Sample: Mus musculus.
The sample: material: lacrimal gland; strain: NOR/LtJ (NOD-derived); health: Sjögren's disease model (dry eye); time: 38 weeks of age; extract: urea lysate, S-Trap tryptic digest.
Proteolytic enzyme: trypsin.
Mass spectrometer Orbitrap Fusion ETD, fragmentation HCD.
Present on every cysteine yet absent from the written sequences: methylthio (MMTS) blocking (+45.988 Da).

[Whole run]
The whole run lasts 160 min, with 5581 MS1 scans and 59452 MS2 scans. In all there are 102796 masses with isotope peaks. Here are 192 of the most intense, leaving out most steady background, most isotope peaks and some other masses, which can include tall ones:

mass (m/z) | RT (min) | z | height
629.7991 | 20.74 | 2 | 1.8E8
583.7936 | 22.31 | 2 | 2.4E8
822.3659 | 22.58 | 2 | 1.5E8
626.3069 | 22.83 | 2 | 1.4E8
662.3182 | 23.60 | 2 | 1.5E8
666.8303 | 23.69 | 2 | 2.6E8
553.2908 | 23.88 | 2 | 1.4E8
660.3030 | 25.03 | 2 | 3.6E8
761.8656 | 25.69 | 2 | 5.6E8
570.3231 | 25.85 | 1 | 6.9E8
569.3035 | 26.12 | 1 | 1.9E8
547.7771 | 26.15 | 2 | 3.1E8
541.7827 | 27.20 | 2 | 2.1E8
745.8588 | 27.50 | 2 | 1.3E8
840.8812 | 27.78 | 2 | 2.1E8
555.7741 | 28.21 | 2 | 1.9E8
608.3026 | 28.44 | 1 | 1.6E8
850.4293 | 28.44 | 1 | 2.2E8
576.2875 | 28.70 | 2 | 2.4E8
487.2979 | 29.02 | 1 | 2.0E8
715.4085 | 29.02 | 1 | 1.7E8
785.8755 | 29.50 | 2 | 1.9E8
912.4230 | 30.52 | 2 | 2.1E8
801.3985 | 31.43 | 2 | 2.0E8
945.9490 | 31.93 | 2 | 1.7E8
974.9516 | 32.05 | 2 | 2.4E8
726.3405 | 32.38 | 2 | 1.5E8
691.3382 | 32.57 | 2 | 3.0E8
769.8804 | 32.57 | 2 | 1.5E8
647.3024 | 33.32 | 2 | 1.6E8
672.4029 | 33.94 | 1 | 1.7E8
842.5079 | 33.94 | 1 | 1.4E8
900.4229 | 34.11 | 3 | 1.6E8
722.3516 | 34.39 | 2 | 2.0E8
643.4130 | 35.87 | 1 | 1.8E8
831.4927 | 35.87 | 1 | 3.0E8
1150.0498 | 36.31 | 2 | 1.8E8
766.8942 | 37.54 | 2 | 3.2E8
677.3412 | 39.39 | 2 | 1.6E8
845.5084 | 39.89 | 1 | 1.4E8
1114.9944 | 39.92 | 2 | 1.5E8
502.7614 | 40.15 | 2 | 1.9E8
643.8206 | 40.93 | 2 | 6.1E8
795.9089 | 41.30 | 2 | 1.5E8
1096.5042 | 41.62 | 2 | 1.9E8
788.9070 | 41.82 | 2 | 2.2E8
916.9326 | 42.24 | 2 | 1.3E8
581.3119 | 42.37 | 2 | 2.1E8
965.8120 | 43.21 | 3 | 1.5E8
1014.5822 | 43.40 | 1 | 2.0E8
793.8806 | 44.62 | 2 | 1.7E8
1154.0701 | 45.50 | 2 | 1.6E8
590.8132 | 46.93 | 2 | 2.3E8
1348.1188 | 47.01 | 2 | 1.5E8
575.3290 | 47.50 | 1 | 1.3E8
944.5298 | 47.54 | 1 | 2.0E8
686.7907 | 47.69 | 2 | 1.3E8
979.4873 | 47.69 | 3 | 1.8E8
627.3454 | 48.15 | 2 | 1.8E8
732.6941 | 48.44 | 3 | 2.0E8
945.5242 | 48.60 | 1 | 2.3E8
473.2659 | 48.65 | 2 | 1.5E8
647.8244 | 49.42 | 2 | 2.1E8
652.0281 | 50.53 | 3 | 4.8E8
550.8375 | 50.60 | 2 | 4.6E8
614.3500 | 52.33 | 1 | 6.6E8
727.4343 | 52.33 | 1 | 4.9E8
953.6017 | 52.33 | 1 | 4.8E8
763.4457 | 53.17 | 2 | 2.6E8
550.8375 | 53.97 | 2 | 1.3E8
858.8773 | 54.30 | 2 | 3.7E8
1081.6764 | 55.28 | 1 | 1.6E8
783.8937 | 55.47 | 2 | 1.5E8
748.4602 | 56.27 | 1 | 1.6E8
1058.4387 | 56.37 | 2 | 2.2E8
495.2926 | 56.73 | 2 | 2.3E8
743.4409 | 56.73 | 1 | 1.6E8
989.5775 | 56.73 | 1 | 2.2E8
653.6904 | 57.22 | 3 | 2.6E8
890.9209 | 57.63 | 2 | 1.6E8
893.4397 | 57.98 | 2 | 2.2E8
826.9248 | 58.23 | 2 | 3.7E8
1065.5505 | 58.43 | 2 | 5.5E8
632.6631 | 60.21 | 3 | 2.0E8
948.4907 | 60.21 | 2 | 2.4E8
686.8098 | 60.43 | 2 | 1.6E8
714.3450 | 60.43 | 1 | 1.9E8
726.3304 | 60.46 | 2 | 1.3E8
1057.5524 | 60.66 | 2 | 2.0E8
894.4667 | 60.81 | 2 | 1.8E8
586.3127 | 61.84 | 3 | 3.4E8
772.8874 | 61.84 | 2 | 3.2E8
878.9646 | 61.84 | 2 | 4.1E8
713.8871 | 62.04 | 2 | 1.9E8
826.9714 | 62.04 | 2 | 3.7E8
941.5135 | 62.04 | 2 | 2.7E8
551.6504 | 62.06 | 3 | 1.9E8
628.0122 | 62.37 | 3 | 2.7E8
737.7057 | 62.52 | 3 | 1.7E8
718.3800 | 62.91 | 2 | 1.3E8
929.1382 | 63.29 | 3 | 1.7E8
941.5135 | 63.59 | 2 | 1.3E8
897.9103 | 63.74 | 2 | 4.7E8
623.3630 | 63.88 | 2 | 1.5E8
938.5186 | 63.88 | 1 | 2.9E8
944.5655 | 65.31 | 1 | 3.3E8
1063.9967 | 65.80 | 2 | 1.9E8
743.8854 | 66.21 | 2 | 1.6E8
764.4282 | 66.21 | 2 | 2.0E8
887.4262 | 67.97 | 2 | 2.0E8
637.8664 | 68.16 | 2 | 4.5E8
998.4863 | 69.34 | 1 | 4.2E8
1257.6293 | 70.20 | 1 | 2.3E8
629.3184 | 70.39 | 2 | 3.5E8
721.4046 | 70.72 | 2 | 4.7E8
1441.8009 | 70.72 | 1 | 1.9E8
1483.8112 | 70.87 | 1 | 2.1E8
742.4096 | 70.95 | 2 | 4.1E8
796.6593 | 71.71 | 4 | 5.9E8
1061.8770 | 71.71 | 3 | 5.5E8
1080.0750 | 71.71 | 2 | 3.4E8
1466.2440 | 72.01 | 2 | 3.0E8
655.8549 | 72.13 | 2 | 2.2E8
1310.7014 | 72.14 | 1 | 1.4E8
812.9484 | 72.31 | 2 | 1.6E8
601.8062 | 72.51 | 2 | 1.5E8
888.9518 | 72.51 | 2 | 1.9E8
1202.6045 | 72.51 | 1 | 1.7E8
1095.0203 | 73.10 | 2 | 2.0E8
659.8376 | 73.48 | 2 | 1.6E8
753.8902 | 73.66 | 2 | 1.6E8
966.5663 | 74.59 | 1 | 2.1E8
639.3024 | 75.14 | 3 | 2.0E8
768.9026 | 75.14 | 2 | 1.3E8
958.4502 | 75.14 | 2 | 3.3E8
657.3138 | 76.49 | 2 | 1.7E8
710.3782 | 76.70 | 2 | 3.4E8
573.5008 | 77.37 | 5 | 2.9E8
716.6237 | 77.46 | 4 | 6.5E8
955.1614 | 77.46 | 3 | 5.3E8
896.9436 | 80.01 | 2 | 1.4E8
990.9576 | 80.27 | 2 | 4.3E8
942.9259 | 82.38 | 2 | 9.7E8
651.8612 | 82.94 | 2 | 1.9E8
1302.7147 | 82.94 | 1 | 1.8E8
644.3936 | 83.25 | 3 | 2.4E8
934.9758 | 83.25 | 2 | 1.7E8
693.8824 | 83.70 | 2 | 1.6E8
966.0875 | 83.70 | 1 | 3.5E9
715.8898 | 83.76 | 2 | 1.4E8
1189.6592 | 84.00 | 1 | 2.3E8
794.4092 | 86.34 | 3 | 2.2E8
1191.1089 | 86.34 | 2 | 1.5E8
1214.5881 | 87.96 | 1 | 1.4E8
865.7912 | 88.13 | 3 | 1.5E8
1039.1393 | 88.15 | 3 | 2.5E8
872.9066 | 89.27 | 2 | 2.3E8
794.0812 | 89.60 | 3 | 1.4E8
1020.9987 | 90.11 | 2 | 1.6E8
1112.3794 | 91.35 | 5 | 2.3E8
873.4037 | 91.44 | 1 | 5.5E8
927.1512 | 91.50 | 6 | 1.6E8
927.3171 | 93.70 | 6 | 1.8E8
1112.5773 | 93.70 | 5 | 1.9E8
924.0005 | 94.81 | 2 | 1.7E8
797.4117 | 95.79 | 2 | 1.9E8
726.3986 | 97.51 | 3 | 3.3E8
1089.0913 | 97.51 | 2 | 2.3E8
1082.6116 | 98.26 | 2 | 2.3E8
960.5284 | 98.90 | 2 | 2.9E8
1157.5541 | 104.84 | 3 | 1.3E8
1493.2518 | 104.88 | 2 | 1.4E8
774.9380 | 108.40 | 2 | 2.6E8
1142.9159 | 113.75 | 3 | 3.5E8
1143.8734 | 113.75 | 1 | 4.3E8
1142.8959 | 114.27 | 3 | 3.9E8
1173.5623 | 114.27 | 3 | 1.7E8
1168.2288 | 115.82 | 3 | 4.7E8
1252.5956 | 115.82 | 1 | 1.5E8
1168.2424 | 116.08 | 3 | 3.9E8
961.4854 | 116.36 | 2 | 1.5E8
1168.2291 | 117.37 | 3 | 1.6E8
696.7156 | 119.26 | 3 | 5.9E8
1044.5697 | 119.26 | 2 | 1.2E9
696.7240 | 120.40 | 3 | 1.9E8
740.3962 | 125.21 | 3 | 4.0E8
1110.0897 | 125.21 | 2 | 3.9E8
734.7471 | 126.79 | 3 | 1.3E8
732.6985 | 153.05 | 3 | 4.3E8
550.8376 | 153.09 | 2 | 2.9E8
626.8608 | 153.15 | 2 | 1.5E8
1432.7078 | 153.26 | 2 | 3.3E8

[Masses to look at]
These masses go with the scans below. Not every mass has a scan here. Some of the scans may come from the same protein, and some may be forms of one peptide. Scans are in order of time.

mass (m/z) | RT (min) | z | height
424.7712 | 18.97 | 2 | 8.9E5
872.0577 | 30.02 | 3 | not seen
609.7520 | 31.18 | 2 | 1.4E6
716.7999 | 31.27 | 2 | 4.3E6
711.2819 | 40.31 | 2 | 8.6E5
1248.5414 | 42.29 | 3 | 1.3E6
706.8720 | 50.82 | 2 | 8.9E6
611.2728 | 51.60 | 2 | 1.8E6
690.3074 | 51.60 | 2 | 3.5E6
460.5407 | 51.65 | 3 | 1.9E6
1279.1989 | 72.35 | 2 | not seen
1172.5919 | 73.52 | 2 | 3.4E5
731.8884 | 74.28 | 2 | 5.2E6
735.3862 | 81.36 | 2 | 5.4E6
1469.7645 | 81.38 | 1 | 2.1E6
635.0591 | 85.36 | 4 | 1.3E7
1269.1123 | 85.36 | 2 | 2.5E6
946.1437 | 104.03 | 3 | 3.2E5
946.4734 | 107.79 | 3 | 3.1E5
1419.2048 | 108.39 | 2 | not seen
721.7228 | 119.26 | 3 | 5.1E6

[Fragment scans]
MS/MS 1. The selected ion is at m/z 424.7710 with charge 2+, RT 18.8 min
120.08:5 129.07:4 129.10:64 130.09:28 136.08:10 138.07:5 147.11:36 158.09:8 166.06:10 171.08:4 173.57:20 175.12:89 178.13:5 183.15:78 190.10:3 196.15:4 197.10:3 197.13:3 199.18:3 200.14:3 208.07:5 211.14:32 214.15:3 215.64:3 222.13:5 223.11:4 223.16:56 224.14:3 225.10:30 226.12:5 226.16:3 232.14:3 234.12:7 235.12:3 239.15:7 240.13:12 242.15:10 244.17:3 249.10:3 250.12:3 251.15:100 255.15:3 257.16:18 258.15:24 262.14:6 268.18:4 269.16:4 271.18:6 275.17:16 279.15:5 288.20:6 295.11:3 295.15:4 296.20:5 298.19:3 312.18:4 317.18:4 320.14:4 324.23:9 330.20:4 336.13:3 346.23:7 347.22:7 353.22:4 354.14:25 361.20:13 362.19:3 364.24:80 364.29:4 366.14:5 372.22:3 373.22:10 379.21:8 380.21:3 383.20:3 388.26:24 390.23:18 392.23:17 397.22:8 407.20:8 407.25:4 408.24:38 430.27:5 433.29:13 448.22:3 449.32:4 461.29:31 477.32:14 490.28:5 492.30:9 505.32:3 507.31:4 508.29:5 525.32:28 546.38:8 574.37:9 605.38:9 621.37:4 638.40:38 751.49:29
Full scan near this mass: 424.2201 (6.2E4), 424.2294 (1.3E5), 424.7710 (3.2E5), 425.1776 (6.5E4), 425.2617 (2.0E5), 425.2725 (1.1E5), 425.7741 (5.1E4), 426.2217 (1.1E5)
First choice: PLLHIQK
Match confidence: confident, 99%
Labelled peaks: 129.10 is y1-H2O | 130.09 is y1-NH3 | 147.11 is y1 | 183.15 is a2 | 211.14 is b2 | 257.16 is y2-H2O | 258.15 is y2-NH3 | 275.17 is y2 | 324.23 is b3 | 364.24 is internal LLH | 379.21 is internal HIQ | 388.26 is y3 | 433.29 is a4 | 461.29 is b4 | 477.32 is internal LLHI | 492.30 is internal LHIQ | 507.31 is y4-H2O | 508.29 is y4-NH3 | 525.32 is y4 | 546.38 is a5 | 574.37 is b5 | 621.37 is y5-NH3 | 638.40 is y5 | 751.49 is y6

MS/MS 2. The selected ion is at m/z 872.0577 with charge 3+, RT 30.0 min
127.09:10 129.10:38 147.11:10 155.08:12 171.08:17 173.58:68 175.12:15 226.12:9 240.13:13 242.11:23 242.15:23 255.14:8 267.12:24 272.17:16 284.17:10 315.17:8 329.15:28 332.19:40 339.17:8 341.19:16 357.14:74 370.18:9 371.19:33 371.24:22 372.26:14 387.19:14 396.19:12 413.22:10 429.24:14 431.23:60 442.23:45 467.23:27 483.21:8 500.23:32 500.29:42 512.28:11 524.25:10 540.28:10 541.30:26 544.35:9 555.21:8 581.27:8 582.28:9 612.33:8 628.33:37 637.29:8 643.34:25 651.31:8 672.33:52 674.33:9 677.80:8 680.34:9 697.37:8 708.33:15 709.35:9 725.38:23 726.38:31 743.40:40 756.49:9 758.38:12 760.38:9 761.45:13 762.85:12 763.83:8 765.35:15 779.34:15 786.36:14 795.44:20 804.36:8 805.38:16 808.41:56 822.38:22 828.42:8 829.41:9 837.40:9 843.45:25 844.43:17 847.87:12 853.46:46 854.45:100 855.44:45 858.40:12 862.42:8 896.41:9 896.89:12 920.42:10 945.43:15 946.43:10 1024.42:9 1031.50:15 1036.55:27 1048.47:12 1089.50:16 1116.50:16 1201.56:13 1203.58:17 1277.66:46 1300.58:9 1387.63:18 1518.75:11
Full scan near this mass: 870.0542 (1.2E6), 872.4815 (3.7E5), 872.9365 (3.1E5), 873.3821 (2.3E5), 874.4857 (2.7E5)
First choice: unknown

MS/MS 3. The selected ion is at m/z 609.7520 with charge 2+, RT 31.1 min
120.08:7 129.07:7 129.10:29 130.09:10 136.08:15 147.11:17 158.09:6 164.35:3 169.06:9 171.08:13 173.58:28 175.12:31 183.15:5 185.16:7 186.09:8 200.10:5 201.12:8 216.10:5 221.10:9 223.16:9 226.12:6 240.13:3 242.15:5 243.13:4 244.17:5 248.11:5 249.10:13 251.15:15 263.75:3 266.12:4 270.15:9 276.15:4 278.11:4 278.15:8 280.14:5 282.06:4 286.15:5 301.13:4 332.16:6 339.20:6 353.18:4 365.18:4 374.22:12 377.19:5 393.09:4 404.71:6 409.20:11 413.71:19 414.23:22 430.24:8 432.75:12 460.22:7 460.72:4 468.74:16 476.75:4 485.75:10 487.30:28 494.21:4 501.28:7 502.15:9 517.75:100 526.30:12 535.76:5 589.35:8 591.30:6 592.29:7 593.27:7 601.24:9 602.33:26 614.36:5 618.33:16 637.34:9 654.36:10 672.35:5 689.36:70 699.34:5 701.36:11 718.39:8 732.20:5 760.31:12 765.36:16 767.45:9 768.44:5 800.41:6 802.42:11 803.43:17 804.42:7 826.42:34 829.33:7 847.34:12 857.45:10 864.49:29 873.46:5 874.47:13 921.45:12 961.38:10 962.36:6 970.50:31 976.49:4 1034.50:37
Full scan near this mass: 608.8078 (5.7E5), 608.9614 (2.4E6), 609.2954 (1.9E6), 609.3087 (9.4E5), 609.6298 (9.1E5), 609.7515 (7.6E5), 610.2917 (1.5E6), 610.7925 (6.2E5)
First choice: CDQHSDIAQR
Match confidence: confident, 99%
Labelled peaks: 158.09 is y1-NH3 | 175.12 is y1 | 286.15 is y2-NH3 | 374.22 is y3 | 393.09 is b3 | 404.71 is y7-H2O++ | 413.71 is y7++ | 468.74 is y8-H2O++ | 487.30 is y4 | 601.24 is precursor-NH3++ | 602.33 is y5 | 689.36 is y6 | 826.42 is y7

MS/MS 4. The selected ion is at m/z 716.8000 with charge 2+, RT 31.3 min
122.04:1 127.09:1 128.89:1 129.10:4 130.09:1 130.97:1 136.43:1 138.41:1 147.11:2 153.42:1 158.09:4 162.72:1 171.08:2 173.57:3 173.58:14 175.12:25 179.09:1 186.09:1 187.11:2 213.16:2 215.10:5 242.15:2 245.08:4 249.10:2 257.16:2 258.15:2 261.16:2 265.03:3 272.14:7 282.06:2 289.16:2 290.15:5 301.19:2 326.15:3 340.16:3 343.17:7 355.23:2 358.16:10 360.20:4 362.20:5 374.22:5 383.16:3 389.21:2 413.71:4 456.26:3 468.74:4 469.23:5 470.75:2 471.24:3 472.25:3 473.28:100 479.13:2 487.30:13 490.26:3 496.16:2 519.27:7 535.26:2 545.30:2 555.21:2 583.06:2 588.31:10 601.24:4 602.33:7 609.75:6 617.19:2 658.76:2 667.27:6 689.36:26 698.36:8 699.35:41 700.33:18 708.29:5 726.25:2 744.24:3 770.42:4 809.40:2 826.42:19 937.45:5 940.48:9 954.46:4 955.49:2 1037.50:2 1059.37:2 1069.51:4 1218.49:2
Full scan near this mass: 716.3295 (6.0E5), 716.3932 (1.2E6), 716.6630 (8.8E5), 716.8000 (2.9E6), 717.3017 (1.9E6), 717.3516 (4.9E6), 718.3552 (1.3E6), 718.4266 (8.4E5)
Compared with scan 3, the neutral mass is about 214.10 Da heavier. Recurring here: scan 3's y1, y3, y4, y5, y6, y7 and y7++.
First choice: VDCDQHSDIAQR
Match confidence: confident, 99%
Labelled peaks: 158.09 is y1-NH3 | 175.12 is y1 | 187.11 is a2 | 215.10 is b2 | 374.22 is y3 | 413.71 is y7++ | 468.74 is y8-H2O++ | 469.23 is y8-NH3++ | 479.13 is b4 | 487.30 is y4 | 535.26 is y9++ | 601.24 is y10-NH3++ | 602.33 is y5 | 609.75 is y10++ | 658.76 is y11-NH3++ | 667.27 is y11++ | 689.36 is y6 | 708.29 is precursor-NH3++ | 744.24 is b6 | 809.40 is y7-NH3 | 826.42 is y7 | 937.45 is y8-NH3 | 954.46 is y8 | 1059.37 is b9 | 1069.51 is y9 | 1218.49 is y10

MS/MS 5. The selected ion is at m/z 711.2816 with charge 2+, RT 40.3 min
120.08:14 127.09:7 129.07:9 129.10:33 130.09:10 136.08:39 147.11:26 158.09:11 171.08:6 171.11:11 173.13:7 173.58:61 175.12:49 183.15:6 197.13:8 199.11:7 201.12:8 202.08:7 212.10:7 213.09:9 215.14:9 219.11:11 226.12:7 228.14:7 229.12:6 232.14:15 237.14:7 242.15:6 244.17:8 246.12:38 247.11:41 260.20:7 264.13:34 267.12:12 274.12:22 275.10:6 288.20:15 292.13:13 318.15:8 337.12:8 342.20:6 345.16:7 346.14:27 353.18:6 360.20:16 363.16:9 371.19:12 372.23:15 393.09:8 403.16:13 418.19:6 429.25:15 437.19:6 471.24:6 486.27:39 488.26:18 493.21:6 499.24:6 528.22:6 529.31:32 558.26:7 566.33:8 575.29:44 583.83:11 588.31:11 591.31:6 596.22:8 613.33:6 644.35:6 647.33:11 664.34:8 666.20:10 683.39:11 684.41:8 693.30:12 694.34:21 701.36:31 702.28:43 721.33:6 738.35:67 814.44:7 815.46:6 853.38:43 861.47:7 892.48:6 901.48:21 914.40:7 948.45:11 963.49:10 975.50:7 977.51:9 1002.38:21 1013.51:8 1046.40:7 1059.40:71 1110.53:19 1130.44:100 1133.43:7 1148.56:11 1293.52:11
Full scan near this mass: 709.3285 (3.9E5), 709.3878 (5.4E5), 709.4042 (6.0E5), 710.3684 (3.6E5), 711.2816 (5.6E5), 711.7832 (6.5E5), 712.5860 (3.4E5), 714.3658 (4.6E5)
First choice: QYAGCDYSQQGR
Match confidence: confident, 99%
Labelled peaks: 129.07 is internal AG | 136.08 is immonium Y | 158.09 is y1-NH3 | 175.12 is y1 | 232.14 is y2 | 264.13 is a2 | 274.12 is b2-H2O | 275.10 is b2-NH3 | 292.13 is b2 | 345.16 is b3-H2O | 346.14 is b3-NH3 | 360.20 is y3 | 363.16 is b3 | 393.09 is internal AGCD | 403.16 is b4-NH3 | 418.19 is y7-H2O++ | 488.26 is y4 | 558.26 is y5-NH3 | 575.29 is y5 | 666.20 is b6-H2O | 702.28 is precursor-H2O++ | 721.33 is y6-NH3 | 738.35 is y6 | 853.38 is y7 | 1002.38 is y8 | 1059.40 is y9 | 1130.44 is y10

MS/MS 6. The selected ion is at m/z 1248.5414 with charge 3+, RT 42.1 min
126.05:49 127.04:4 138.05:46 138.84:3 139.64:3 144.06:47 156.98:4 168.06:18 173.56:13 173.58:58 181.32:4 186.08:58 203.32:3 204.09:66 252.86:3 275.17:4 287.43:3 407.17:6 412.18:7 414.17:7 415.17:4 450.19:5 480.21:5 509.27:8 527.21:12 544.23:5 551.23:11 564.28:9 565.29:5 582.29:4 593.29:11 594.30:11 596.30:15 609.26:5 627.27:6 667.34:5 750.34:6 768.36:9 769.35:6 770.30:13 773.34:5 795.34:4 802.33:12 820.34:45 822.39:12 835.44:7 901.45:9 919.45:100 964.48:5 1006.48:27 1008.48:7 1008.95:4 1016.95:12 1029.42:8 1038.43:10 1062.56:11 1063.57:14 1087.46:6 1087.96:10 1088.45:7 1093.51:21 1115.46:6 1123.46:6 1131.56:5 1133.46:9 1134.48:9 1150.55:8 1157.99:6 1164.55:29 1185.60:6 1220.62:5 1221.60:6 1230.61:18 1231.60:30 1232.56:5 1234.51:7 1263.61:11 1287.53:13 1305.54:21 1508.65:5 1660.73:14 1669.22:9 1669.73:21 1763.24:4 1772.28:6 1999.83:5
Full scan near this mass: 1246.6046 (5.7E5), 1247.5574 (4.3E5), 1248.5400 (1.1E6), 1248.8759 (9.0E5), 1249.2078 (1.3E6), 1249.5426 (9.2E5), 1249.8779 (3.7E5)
First choice: EFHHGPDPTDTAPGEQDQDVASSPPESSFQK with O-linked sugar of composition HexNAc2 (+406.159 Da) (unlocalised)
Match confidence: fairly confident, 90%
Labelled peaks: 138.05 is ox HexNAc fragment | 144.06 is ox HexNAc fragment | 168.06 is ox HexNAc-2H2O | 186.08 is ox HexNAc-H2O | 204.09 is ox HexNAc | 275.17 is y2 | 407.17 is internal HGPD | 412.18 is internal PGEQ | 414.17 is b3 | 450.19 is b8-H2O++ | 509.27 is y4 | 527.21 is internal PGEQD | 551.23 is b4 | 596.30 is y5 | 802.33 is b7-H2O | 820.34 is b7 | 822.39 is y7 | 901.45 is y8-H2O | 919.45 is y8 | 1006.48 is y9 | 1016.95 is y19++ | 1029.42 is b19-NH3++ | 1087.46 is b20++ | 1087.96 is b20++ M+1 | 1093.51 is y10 | 1115.46 is b10-H2O | 1133.46 is b10 | 1157.99 is b22-NH3++ | 1164.55 is y11 | 1234.51 is b11 | 1263.61 is y12 | 1287.53 is b12-H2O | 1305.54 is b12 | 1669.22 is Y0++ | 1669.73 is Y0++ M+1

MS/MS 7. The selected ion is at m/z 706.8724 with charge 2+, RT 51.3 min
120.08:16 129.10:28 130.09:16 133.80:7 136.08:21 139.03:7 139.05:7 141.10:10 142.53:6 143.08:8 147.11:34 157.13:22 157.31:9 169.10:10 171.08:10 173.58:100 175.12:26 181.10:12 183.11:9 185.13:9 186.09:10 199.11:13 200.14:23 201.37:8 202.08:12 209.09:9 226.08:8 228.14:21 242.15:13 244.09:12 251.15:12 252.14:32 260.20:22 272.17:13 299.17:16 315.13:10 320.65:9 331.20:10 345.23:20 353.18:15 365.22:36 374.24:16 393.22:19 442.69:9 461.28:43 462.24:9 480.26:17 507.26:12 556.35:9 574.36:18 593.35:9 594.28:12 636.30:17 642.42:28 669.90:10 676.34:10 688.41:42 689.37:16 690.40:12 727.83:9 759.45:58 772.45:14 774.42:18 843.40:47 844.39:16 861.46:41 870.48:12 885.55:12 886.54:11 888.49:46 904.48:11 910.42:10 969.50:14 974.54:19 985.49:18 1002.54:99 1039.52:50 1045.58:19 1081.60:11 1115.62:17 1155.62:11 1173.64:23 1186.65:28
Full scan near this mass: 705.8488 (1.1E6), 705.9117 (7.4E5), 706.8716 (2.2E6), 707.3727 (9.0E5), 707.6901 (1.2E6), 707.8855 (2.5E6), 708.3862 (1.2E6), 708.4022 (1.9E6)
First choice: EPALNEANLSNLK
Match confidence: confident, 99%
Labelled peaks: 129.10 is y1-H2O | 130.09 is y1-NH3 | 147.11 is y1 | 199.11 is a2 | 209.09 is b2-H2O | 260.20 is y2 | 299.17 is internal ALN | 315.13 is internal NEA | 374.24 is y3 | 393.22 is b4-H2O | 461.28 is y4 | 507.26 is b5-H2O | 556.35 is y5-H2O | 574.36 is y5 | 636.30 is b6-H2O | 688.41 is y6 | 759.45 is y7 | 870.48 is y8-H2O | 888.49 is y8 | 985.49 is y9-NH3 | 1002.54 is y9 | 1039.52 is b10 | 1115.62 is y10 | 1186.65 is y11

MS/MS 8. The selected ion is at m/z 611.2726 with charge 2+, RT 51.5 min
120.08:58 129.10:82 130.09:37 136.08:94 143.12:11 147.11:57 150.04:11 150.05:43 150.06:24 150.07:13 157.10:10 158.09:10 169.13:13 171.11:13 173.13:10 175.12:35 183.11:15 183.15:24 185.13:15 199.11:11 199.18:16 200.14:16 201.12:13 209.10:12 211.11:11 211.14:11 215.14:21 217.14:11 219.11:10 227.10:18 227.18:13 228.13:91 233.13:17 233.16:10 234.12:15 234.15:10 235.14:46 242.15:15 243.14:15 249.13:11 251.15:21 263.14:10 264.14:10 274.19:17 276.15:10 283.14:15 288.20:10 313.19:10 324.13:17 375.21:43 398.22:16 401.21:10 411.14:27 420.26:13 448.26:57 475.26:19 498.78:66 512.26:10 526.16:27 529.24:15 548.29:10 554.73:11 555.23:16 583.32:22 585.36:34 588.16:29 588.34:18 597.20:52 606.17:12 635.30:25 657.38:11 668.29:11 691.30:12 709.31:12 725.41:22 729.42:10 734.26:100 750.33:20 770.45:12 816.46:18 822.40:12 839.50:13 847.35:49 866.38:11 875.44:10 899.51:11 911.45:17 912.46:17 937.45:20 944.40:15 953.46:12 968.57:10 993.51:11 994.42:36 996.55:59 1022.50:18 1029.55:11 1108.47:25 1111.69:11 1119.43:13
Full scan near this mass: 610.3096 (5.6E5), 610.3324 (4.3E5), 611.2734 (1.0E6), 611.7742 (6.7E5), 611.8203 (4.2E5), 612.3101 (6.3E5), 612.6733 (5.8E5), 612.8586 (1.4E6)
First choice: INFLHADCDK
Match confidence: confident, 99%
Labelled peaks: 120.08 is immonium F | 129.10 is y1-H2O | 130.09 is y1-NH3 | 147.11 is y1 | 200.14 is a2 | 211.11 is b2-NH3 | 228.13 is b2 | 324.13 is internal HAD | 375.21 is b3 | 398.22 is internal FLH | 411.14 is y3 | 526.16 is y4 | 554.73 is y9++ | 597.20 is y5 | 734.26 is y6 | 847.35 is y7 | 994.42 is y8 | 1108.47 is y9

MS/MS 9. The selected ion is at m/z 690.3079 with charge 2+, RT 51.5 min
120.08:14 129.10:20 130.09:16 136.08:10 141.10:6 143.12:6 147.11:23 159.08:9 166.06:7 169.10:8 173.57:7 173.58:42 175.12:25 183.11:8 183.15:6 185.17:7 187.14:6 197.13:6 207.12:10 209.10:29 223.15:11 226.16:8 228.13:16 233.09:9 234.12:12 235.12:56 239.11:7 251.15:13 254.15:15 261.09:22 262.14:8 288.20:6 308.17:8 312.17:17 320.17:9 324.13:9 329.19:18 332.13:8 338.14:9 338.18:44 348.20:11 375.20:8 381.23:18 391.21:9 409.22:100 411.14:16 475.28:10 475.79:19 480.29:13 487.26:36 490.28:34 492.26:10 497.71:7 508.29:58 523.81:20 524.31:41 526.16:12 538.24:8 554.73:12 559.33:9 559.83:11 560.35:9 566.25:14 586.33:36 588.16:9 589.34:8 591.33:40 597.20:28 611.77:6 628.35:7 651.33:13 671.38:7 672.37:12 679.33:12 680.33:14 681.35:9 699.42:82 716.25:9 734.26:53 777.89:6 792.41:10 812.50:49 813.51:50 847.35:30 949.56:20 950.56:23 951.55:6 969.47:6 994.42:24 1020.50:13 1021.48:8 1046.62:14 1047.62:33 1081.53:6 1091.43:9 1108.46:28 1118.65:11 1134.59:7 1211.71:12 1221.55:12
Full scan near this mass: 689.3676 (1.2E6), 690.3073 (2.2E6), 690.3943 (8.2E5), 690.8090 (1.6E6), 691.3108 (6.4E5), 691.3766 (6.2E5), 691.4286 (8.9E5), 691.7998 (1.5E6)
Against scan 8, this peptide measures about 158.07 Da heavier. The two peak together, so the shorter may have broken off the longer in the ion source. The peaks in common include that scan's y3, y4, y5, y6, y7, y8, y9 and y9++.
First choice: GTINFLHADCDK
Match confidence: confident, 99%
Labelled peaks: 120.08 is immonium F | 129.10 is y1-H2O | 130.09 is y1-NH3 | 147.11 is y1 | 159.08 is b2 | 254.15 is b3-H2O | 262.14 is y2 | 411.14 is y3 | 497.71 is y8++ | 526.16 is y4 | 554.73 is y9++ | 597.20 is y5 | 628.35 is b6-H2O | 716.25 is y6-H2O | 734.26 is y6 | 847.35 is y7 | 969.47 is b9 | 994.42 is y8 | 1091.43 is y9-NH3 | 1108.46 is y9 | 1221.55 is y10

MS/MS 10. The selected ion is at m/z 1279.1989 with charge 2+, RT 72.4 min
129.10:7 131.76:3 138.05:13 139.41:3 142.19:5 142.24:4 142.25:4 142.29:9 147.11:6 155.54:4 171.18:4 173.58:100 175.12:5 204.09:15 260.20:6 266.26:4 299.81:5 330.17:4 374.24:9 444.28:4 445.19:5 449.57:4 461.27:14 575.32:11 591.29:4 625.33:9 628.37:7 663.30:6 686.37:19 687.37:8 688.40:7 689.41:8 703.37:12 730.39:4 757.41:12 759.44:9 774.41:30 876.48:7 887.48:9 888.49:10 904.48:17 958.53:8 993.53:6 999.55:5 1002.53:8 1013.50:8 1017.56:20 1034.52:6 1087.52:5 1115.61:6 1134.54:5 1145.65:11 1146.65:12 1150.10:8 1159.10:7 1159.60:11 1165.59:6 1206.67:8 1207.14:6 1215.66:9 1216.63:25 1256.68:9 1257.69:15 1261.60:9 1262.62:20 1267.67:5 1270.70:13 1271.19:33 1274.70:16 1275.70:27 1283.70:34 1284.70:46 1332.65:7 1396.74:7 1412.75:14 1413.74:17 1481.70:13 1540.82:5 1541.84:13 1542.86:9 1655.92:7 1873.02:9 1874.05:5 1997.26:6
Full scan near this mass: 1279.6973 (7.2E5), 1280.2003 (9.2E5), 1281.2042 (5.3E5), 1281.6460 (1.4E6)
Relative to scan 7, this peptide measures about 1144.65 Da heavier. The peaks in common include scan 7's y2, y3, y4, y6, y7, y8, y9 and y10.
First choice: KISELDAFLKEPALNEANLSNLK
Match confidence: confident, 99%
Labelled peaks: 129.10 is y1-H2O | 147.11 is y1 | 260.20 is y2 | 330.17 is internal ISE | 374.24 is y3 | 445.19 is internal SELD | 461.27 is y4 | 686.37 is b6 | 688.40 is y6 | 757.41 is b7 | 759.44 is y7 | 876.48 is a8 | 888.49 is y8 | 904.48 is b8 | 999.55 is b9-H2O | 1002.53 is y9 | 1017.56 is b9 | 1115.61 is y10 | 1145.65 is b10 | 1146.65 is b10 M+1 | 1150.10 is y21-NH3++ | 1256.68 is b11-H2O | 1257.69 is b11-NH3 | 1270.70 is precursor-NH3++ | 1271.19 is precursor-NH3++ M+1 | 1274.70 is b11 | 1283.70 is y12 | 1284.70 is y12 M+1 | 1412.75 is y13 | 1413.74 is y13 M+1 | 1540.82 is y14

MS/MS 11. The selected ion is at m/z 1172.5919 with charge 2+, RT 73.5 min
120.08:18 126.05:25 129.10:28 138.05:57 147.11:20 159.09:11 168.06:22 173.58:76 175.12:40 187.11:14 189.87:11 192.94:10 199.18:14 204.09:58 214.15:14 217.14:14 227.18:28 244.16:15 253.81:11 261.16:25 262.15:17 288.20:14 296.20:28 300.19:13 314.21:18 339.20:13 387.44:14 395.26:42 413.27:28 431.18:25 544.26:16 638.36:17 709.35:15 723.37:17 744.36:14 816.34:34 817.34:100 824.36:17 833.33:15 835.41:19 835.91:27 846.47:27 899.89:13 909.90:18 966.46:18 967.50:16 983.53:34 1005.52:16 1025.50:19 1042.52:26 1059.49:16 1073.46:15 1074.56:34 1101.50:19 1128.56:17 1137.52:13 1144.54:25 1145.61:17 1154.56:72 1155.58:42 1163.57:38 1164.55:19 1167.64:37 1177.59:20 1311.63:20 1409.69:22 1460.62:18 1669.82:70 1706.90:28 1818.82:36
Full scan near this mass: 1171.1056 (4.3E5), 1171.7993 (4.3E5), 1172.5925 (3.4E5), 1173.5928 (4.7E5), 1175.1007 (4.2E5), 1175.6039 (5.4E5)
First choice: LLSVLCPEESMIHSSAQIVNK
Match confidence: fairly confident, 90%
Labelled peaks: 129.10 is y1-H2O | 147.11 is y1 | 199.18 is a2 | 227.18 is b2 | 261.16 is y2 | 296.20 is b3-H2O | 300.19 is internal LSV | 314.21 is b3 | 395.26 is b4-H2O | 413.27 is b4 | 835.41 is y15++ | 835.91 is y15++ M+1 | 846.47 is y8 | 909.90 is y16++ | 966.46 is y17++ | 983.53 is y9 | 1042.52 is b19++ | 1059.49 is y19++ | 1163.57 is precursor-H2O++ | 1669.82 is y15 | 1818.82 is y16

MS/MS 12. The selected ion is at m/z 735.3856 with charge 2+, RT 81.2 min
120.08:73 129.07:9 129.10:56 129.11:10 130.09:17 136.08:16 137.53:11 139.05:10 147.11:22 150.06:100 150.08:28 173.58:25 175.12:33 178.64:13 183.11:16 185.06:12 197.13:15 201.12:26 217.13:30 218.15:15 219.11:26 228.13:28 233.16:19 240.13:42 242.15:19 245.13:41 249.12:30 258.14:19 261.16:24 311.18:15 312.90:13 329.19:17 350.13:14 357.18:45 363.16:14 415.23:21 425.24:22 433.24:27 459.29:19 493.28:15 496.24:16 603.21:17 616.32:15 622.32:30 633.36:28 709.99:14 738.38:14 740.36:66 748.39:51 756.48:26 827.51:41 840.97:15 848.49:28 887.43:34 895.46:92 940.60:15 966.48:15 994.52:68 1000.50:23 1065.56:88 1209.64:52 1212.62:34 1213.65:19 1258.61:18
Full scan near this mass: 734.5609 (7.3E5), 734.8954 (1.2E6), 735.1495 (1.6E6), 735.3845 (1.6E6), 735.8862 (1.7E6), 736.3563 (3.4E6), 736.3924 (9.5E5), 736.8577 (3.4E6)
First choice: GSIFAVFDSIQSAK
Match confidence: confident, 99%
Labelled peaks: 120.08 is immonium F | 129.10 is y1-H2O | 130.09 is y1-NH3 | 147.11 is y1 | 201.12 is y2-NH3 | 218.15 is y2 | 240.13 is b3-H2O | 258.14 is b3 | 329.19 is internal SIQ | 350.13 is internal FDS | 415.23 is y4-H2O | 433.24 is y4 | 633.36 is y6 | 748.39 is y7 | 895.46 is y8 | 994.52 is y9 | 1065.56 is y10 | 1212.62 is y11

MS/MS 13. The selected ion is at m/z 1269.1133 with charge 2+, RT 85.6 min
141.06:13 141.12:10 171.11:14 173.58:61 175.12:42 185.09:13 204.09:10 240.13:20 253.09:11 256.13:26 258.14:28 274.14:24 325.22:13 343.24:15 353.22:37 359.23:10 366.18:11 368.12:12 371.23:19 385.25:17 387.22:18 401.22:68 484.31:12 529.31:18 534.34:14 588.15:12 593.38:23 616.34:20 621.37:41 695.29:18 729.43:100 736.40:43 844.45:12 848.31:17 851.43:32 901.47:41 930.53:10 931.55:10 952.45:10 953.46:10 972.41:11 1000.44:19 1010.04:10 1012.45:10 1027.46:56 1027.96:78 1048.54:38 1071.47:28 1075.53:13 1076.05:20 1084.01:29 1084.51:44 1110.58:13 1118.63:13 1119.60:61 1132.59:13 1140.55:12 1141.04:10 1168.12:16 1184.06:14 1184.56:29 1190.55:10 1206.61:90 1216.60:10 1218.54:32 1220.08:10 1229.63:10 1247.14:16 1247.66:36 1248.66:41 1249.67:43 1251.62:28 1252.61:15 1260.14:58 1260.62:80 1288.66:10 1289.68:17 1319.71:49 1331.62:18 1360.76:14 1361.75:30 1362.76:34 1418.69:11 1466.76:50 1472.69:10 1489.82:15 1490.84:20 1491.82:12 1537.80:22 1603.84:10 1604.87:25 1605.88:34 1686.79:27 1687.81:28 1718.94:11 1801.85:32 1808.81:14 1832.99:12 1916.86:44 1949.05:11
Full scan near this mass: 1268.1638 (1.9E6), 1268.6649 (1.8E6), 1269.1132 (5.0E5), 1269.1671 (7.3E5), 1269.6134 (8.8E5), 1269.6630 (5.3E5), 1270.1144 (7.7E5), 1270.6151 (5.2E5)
First choice: VASILHDDCAFLSAFGDLSKPER
Match confidence: confident, 99%
Labelled peaks: 171.11 is b2 | 175.12 is y1 | 240.13 is b3-H2O | 253.09 is internal HD | 258.14 is b3 | 343.24 is a4 | 353.22 is b4-H2O | 366.18 is internal LHD | 368.12 is internal HDD | 371.23 is b4 | 385.25 is internal ASIL | 401.22 is y3 | 484.31 is b5 | 529.31 is y4 | 593.38 is a6 | 616.34 is y5 | 621.37 is b6 | 729.43 is y6 | 736.40 is b7 | 844.45 is y7 | 851.43 is b8 | 901.47 is y8 | 952.45 is b18-H2O++ | 1000.44 is b9 | 1027.46 is y18++ | 1027.96 is y18++ M+1 | 1048.54 is y9 | 1071.47 is b10 | 1084.01 is y19++ | 1084.51 is y19++ M+1 | 1119.60 is y10 | 1140.55 is y20++ | 1184.06 is y21++ | 1184.56 is y21++ M+1 | 1206.61 is y11 | 1218.54 is b11 | 1319.71 is y12 | 1331.62 is b12 | 1466.76 is y13 | 1537.80 is y14 | 1686.79 is y15 | 1801.85 is y16 | 1808.81 is b17 | 1916.86 is y17
Likely interfering peptide: TTAIMADNIDKIETSGPLELFVR, charge 2, m/z 1267.66; its peaks: 274.14 is b3 | 387.22 is b4 | 534.34 is y4 | 1118.63 is y10 | 1247.66 is y11 | 1360.76 is y12

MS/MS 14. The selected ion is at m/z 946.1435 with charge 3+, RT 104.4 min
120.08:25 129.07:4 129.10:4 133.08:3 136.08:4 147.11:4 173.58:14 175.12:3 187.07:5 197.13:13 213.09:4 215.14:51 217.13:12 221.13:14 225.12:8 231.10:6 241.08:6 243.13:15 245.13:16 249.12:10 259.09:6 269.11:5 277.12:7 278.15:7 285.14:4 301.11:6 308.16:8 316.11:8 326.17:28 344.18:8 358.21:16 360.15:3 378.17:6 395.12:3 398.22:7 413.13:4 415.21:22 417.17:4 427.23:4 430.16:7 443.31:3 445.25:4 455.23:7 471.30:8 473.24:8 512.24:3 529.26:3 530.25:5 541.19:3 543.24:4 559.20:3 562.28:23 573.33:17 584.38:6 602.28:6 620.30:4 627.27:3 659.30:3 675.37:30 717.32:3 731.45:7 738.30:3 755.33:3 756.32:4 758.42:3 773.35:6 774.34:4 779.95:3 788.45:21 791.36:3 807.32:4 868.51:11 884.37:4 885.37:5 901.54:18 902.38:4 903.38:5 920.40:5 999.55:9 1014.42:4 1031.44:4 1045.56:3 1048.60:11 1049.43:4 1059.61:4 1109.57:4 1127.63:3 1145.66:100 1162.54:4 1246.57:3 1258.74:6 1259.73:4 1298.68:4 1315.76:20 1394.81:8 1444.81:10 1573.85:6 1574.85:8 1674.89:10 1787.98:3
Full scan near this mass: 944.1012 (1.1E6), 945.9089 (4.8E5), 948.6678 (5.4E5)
First choice: EITFENGEELTEEGLPFLILFHMK
Match confidence: confident, 99%
Labelled peaks: 120.08 is immonium F | 129.10 is y1-H2O | 147.11 is y1 | 187.07 is internal GE | 213.09 is internal TE-H2O | 215.14 is a2 | 217.13 is internal PF-CO | 221.13 is internal TF-CO | 225.12 is b2-H2O | 231.10 is internal TE | 241.08 is internal EE-H2O | 243.13 is b2 | 245.13 is internal PF | 249.12 is internal TF | 259.09 is internal EE | 269.11 is internal HM | 277.12 is internal FE | 278.15 is y2 | 285.14 is internal FH | 301.11 is internal ENG | 316.11 is internal GEE | 326.17 is b3-H2O | 344.18 is b3 | 358.21 is internal LPF | 378.17 is internal TFE | 398.22 is internal LFH | 415.21 is y3 | 430.16 is internal ENGE | 471.30 is internal LPFL | 473.24 is b4-H2O | 529.26 is internal LFHM | 562.28 is y4 | 573.33 is y9++ | 584.38 is internal PFLIL | 602.28 is b5-H2O | 620.30 is b5 | 675.37 is y5 | 731.45 is internal PFLILF | 773.35 is b7-H2O | 774.34 is b7-NH3 | 788.45 is y6 | 791.36 is b7 | 901.54 is y7 | 903.38 is b8-NH3 | 920.40 is b8 | 1031.44 is b9-H2O | 1048.60 is y8 | 1145.66 is y9 | 1162.54 is b10 | 1258.74 is y10 | 1315.76 is y11 | 1444.81 is y12 | 1573.85 is y13 | 1574.85 is y13 M+1 | 1674.89 is y14 | 1787.98 is y15

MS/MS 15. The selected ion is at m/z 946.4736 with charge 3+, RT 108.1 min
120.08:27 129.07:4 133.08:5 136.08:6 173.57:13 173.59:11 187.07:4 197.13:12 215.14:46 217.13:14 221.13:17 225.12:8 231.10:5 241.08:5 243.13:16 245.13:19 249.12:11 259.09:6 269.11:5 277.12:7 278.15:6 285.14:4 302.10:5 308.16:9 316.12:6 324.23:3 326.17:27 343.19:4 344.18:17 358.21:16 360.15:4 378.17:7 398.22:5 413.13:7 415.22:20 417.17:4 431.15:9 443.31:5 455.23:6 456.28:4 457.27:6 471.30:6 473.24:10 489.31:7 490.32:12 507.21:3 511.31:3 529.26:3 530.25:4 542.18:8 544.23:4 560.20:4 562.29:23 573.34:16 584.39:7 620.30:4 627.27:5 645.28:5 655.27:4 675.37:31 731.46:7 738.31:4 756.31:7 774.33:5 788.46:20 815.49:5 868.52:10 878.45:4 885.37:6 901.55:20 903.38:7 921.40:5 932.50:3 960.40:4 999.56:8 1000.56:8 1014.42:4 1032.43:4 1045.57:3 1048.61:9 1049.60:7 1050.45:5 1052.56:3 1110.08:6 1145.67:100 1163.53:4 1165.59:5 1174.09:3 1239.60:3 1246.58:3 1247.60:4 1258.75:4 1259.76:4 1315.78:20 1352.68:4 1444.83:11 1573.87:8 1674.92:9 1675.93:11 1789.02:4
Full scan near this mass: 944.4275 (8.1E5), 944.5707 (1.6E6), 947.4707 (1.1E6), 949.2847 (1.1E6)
Against scan 14, this peptide measures about 0.99 Da heavier. Recurring here: that scan's y8, y9, y9++, y10, y11, y12, y13 and y14. Moved by the same mass: scan 14's b8 to 921.40, b10 to 1163.53.
First choice: EITFEN(deam)GEELTEEGLPFLILFHMK
Match confidence: fairly confident, 90%
Labelled peaks: 120.08 is immonium F | 187.07 is internal GE | 215.14 is a2 | 217.13 is internal PF-CO | 221.13 is internal TF-CO | 225.12 is b2-H2O | 231.10 is internal TE | 241.08 is internal EE-H2O | 243.13 is b2 | 245.13 is internal PF | 249.12 is internal TF | 259.09 is internal EE | 269.11 is internal HM | 277.12 is internal FE | 278.15 is y2 | 285.14 is internal FH | 302.10 is internal EN(deam)G | 316.12 is internal GEE | 326.17 is b3-H2O | 344.18 is b3 | 358.21 is internal LPF | 360.15 is internal TEE | 378.17 is internal TFE | 398.22 is internal LFH | 415.22 is y3 | 417.17 is internal TEEG | 431.15 is internal EN(deam)GE | 471.30 is internal LPFL | 473.24 is b4-H2O | 511.31 is internal ILFH | 529.26 is internal LFHM | 562.29 is y4 | 573.34 is y9++ | 584.39 is internal PFLIL | 620.30 is b5 | 675.37 is y5 | 731.46 is internal PFLILF | 774.33 is b7-H2O | 788.46 is y6 | 901.55 is y7 | 903.38 is b8-H2O | 921.40 is b8 | 1032.43 is b9-H2O | 1048.61 is y8 | 1050.45 is b9 | 1145.67 is y9 | 1163.53 is b10 | 1165.59 is y20-NH3++ | 1174.09 is y20++ | 1246.58 is b11-H2O | 1247.60 is y21++ | 1258.75 is y10 | 1315.78 is y11 | 1444.83 is y12 | 1573.87 is y13 | 1674.92 is y14 | 1675.93 is y14 M+1

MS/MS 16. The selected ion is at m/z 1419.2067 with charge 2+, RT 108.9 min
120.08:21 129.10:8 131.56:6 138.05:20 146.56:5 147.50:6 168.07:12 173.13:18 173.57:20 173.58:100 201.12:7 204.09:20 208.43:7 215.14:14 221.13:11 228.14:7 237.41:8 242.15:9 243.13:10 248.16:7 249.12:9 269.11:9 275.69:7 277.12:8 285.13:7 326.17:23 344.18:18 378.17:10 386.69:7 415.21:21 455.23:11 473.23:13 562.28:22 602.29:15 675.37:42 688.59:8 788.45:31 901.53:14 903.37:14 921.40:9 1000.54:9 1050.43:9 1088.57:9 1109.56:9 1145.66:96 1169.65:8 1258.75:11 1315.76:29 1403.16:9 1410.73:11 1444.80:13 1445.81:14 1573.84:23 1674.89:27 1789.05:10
The same neutral mass as scan 15, in a different charge state. Shared peaks include scan 15's y6, y7, y9, y10, y11, y12, y13 and y14.
First choice: EITFEN(deam)GEELTEEGLPFLILFHMK
Match confidence: fairly confident, 90%
Labelled peaks: 120.08 is immonium F | 129.10 is y1-H2O | 215.14 is a2 | 221.13 is internal TF-CO | 243.13 is b2 | 249.12 is internal TF | 269.11 is internal HM | 277.12 is internal FE | 285.13 is internal FH | 326.17 is b3-H2O | 344.18 is b3 | 378.17 is internal TFE | 415.21 is y3 | 473.23 is b4-H2O | 562.28 is y4 | 602.29 is b5-H2O | 675.37 is y5 | 788.45 is y6 | 901.53 is y7 | 903.37 is b8-H2O | 921.40 is b8 | 1050.43 is b9 | 1109.56 is y19++ | 1145.66 is y9 | 1258.75 is y10 | 1315.76 is y11 | 1444.80 is y12 | 1445.81 is y12 M+1 | 1573.84 is y13 | 1674.89 is y14

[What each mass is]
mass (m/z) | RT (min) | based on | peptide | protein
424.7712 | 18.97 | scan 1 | PLLHIQK | Erp44
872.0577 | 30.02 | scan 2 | unknown | -
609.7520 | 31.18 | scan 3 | CDQHSDIAQR | Erp44
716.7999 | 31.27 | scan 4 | VDCDQHSDIAQR | Erp44
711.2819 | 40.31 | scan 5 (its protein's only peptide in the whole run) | QYAGCDYSQQGR | Yipf5 (rests on one peptide)
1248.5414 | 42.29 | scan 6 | EFHHGPDPTDTAPGEQDQDVASSPPESSFQK plus O-linked sugar of composition HexNAc2 (+406.159 Da), site not determined | Erp44
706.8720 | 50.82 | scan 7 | EPALNEANLSNLK | Psme1
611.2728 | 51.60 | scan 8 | INFLHADCDK | Erp44
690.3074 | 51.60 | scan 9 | GTINFLHADCDK | Erp44
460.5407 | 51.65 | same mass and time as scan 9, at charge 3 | GTINFLHADCDK | Erp44
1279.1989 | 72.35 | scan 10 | KISELDAFLKEPALNEANLSNLK | Psme1
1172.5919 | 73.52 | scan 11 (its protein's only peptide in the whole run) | LLSVLCPEESMIHSSAQIVNK | Eif2b3 (rests on one peptide)
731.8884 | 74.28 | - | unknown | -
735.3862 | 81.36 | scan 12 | GSIFAVFDSIQSAK | Ssb
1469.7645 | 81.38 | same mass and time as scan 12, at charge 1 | GSIFAVFDSIQSAK | Ssb
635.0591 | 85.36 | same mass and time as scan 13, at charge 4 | VASILHDDCAFLSAFGDLSKPER | Erp44
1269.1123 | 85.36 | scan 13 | VASILHDDCAFLSAFGDLSKPER | Erp44
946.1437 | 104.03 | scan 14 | EITFENGEELTEEGLPFLILFHMK | Erp44
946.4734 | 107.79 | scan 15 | EITFEN(deam)GEELTEEGLPFLILFHMK | Erp44
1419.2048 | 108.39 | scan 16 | EITFEN(deam)GEELTEEGLPFLILFHMK | Erp44
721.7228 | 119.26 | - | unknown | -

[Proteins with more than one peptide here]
- Scans 1, 3, 4, 6, 8, 9, 13, 14, 15 and 16: 8 peptides of Endoplasmic reticulum resident protein 44 (Erp44, Q9D1Q6). These scans cover residues 90-101, 181-203, 247-270, 292-303, 307-313 and 359-389 of its 406 residues.
- Scans 7 and 10: 2 peptides of Proteasome activator complex subunit 1 (Psme1, P97371). These scans cover residues 36-58 of its 249 residues.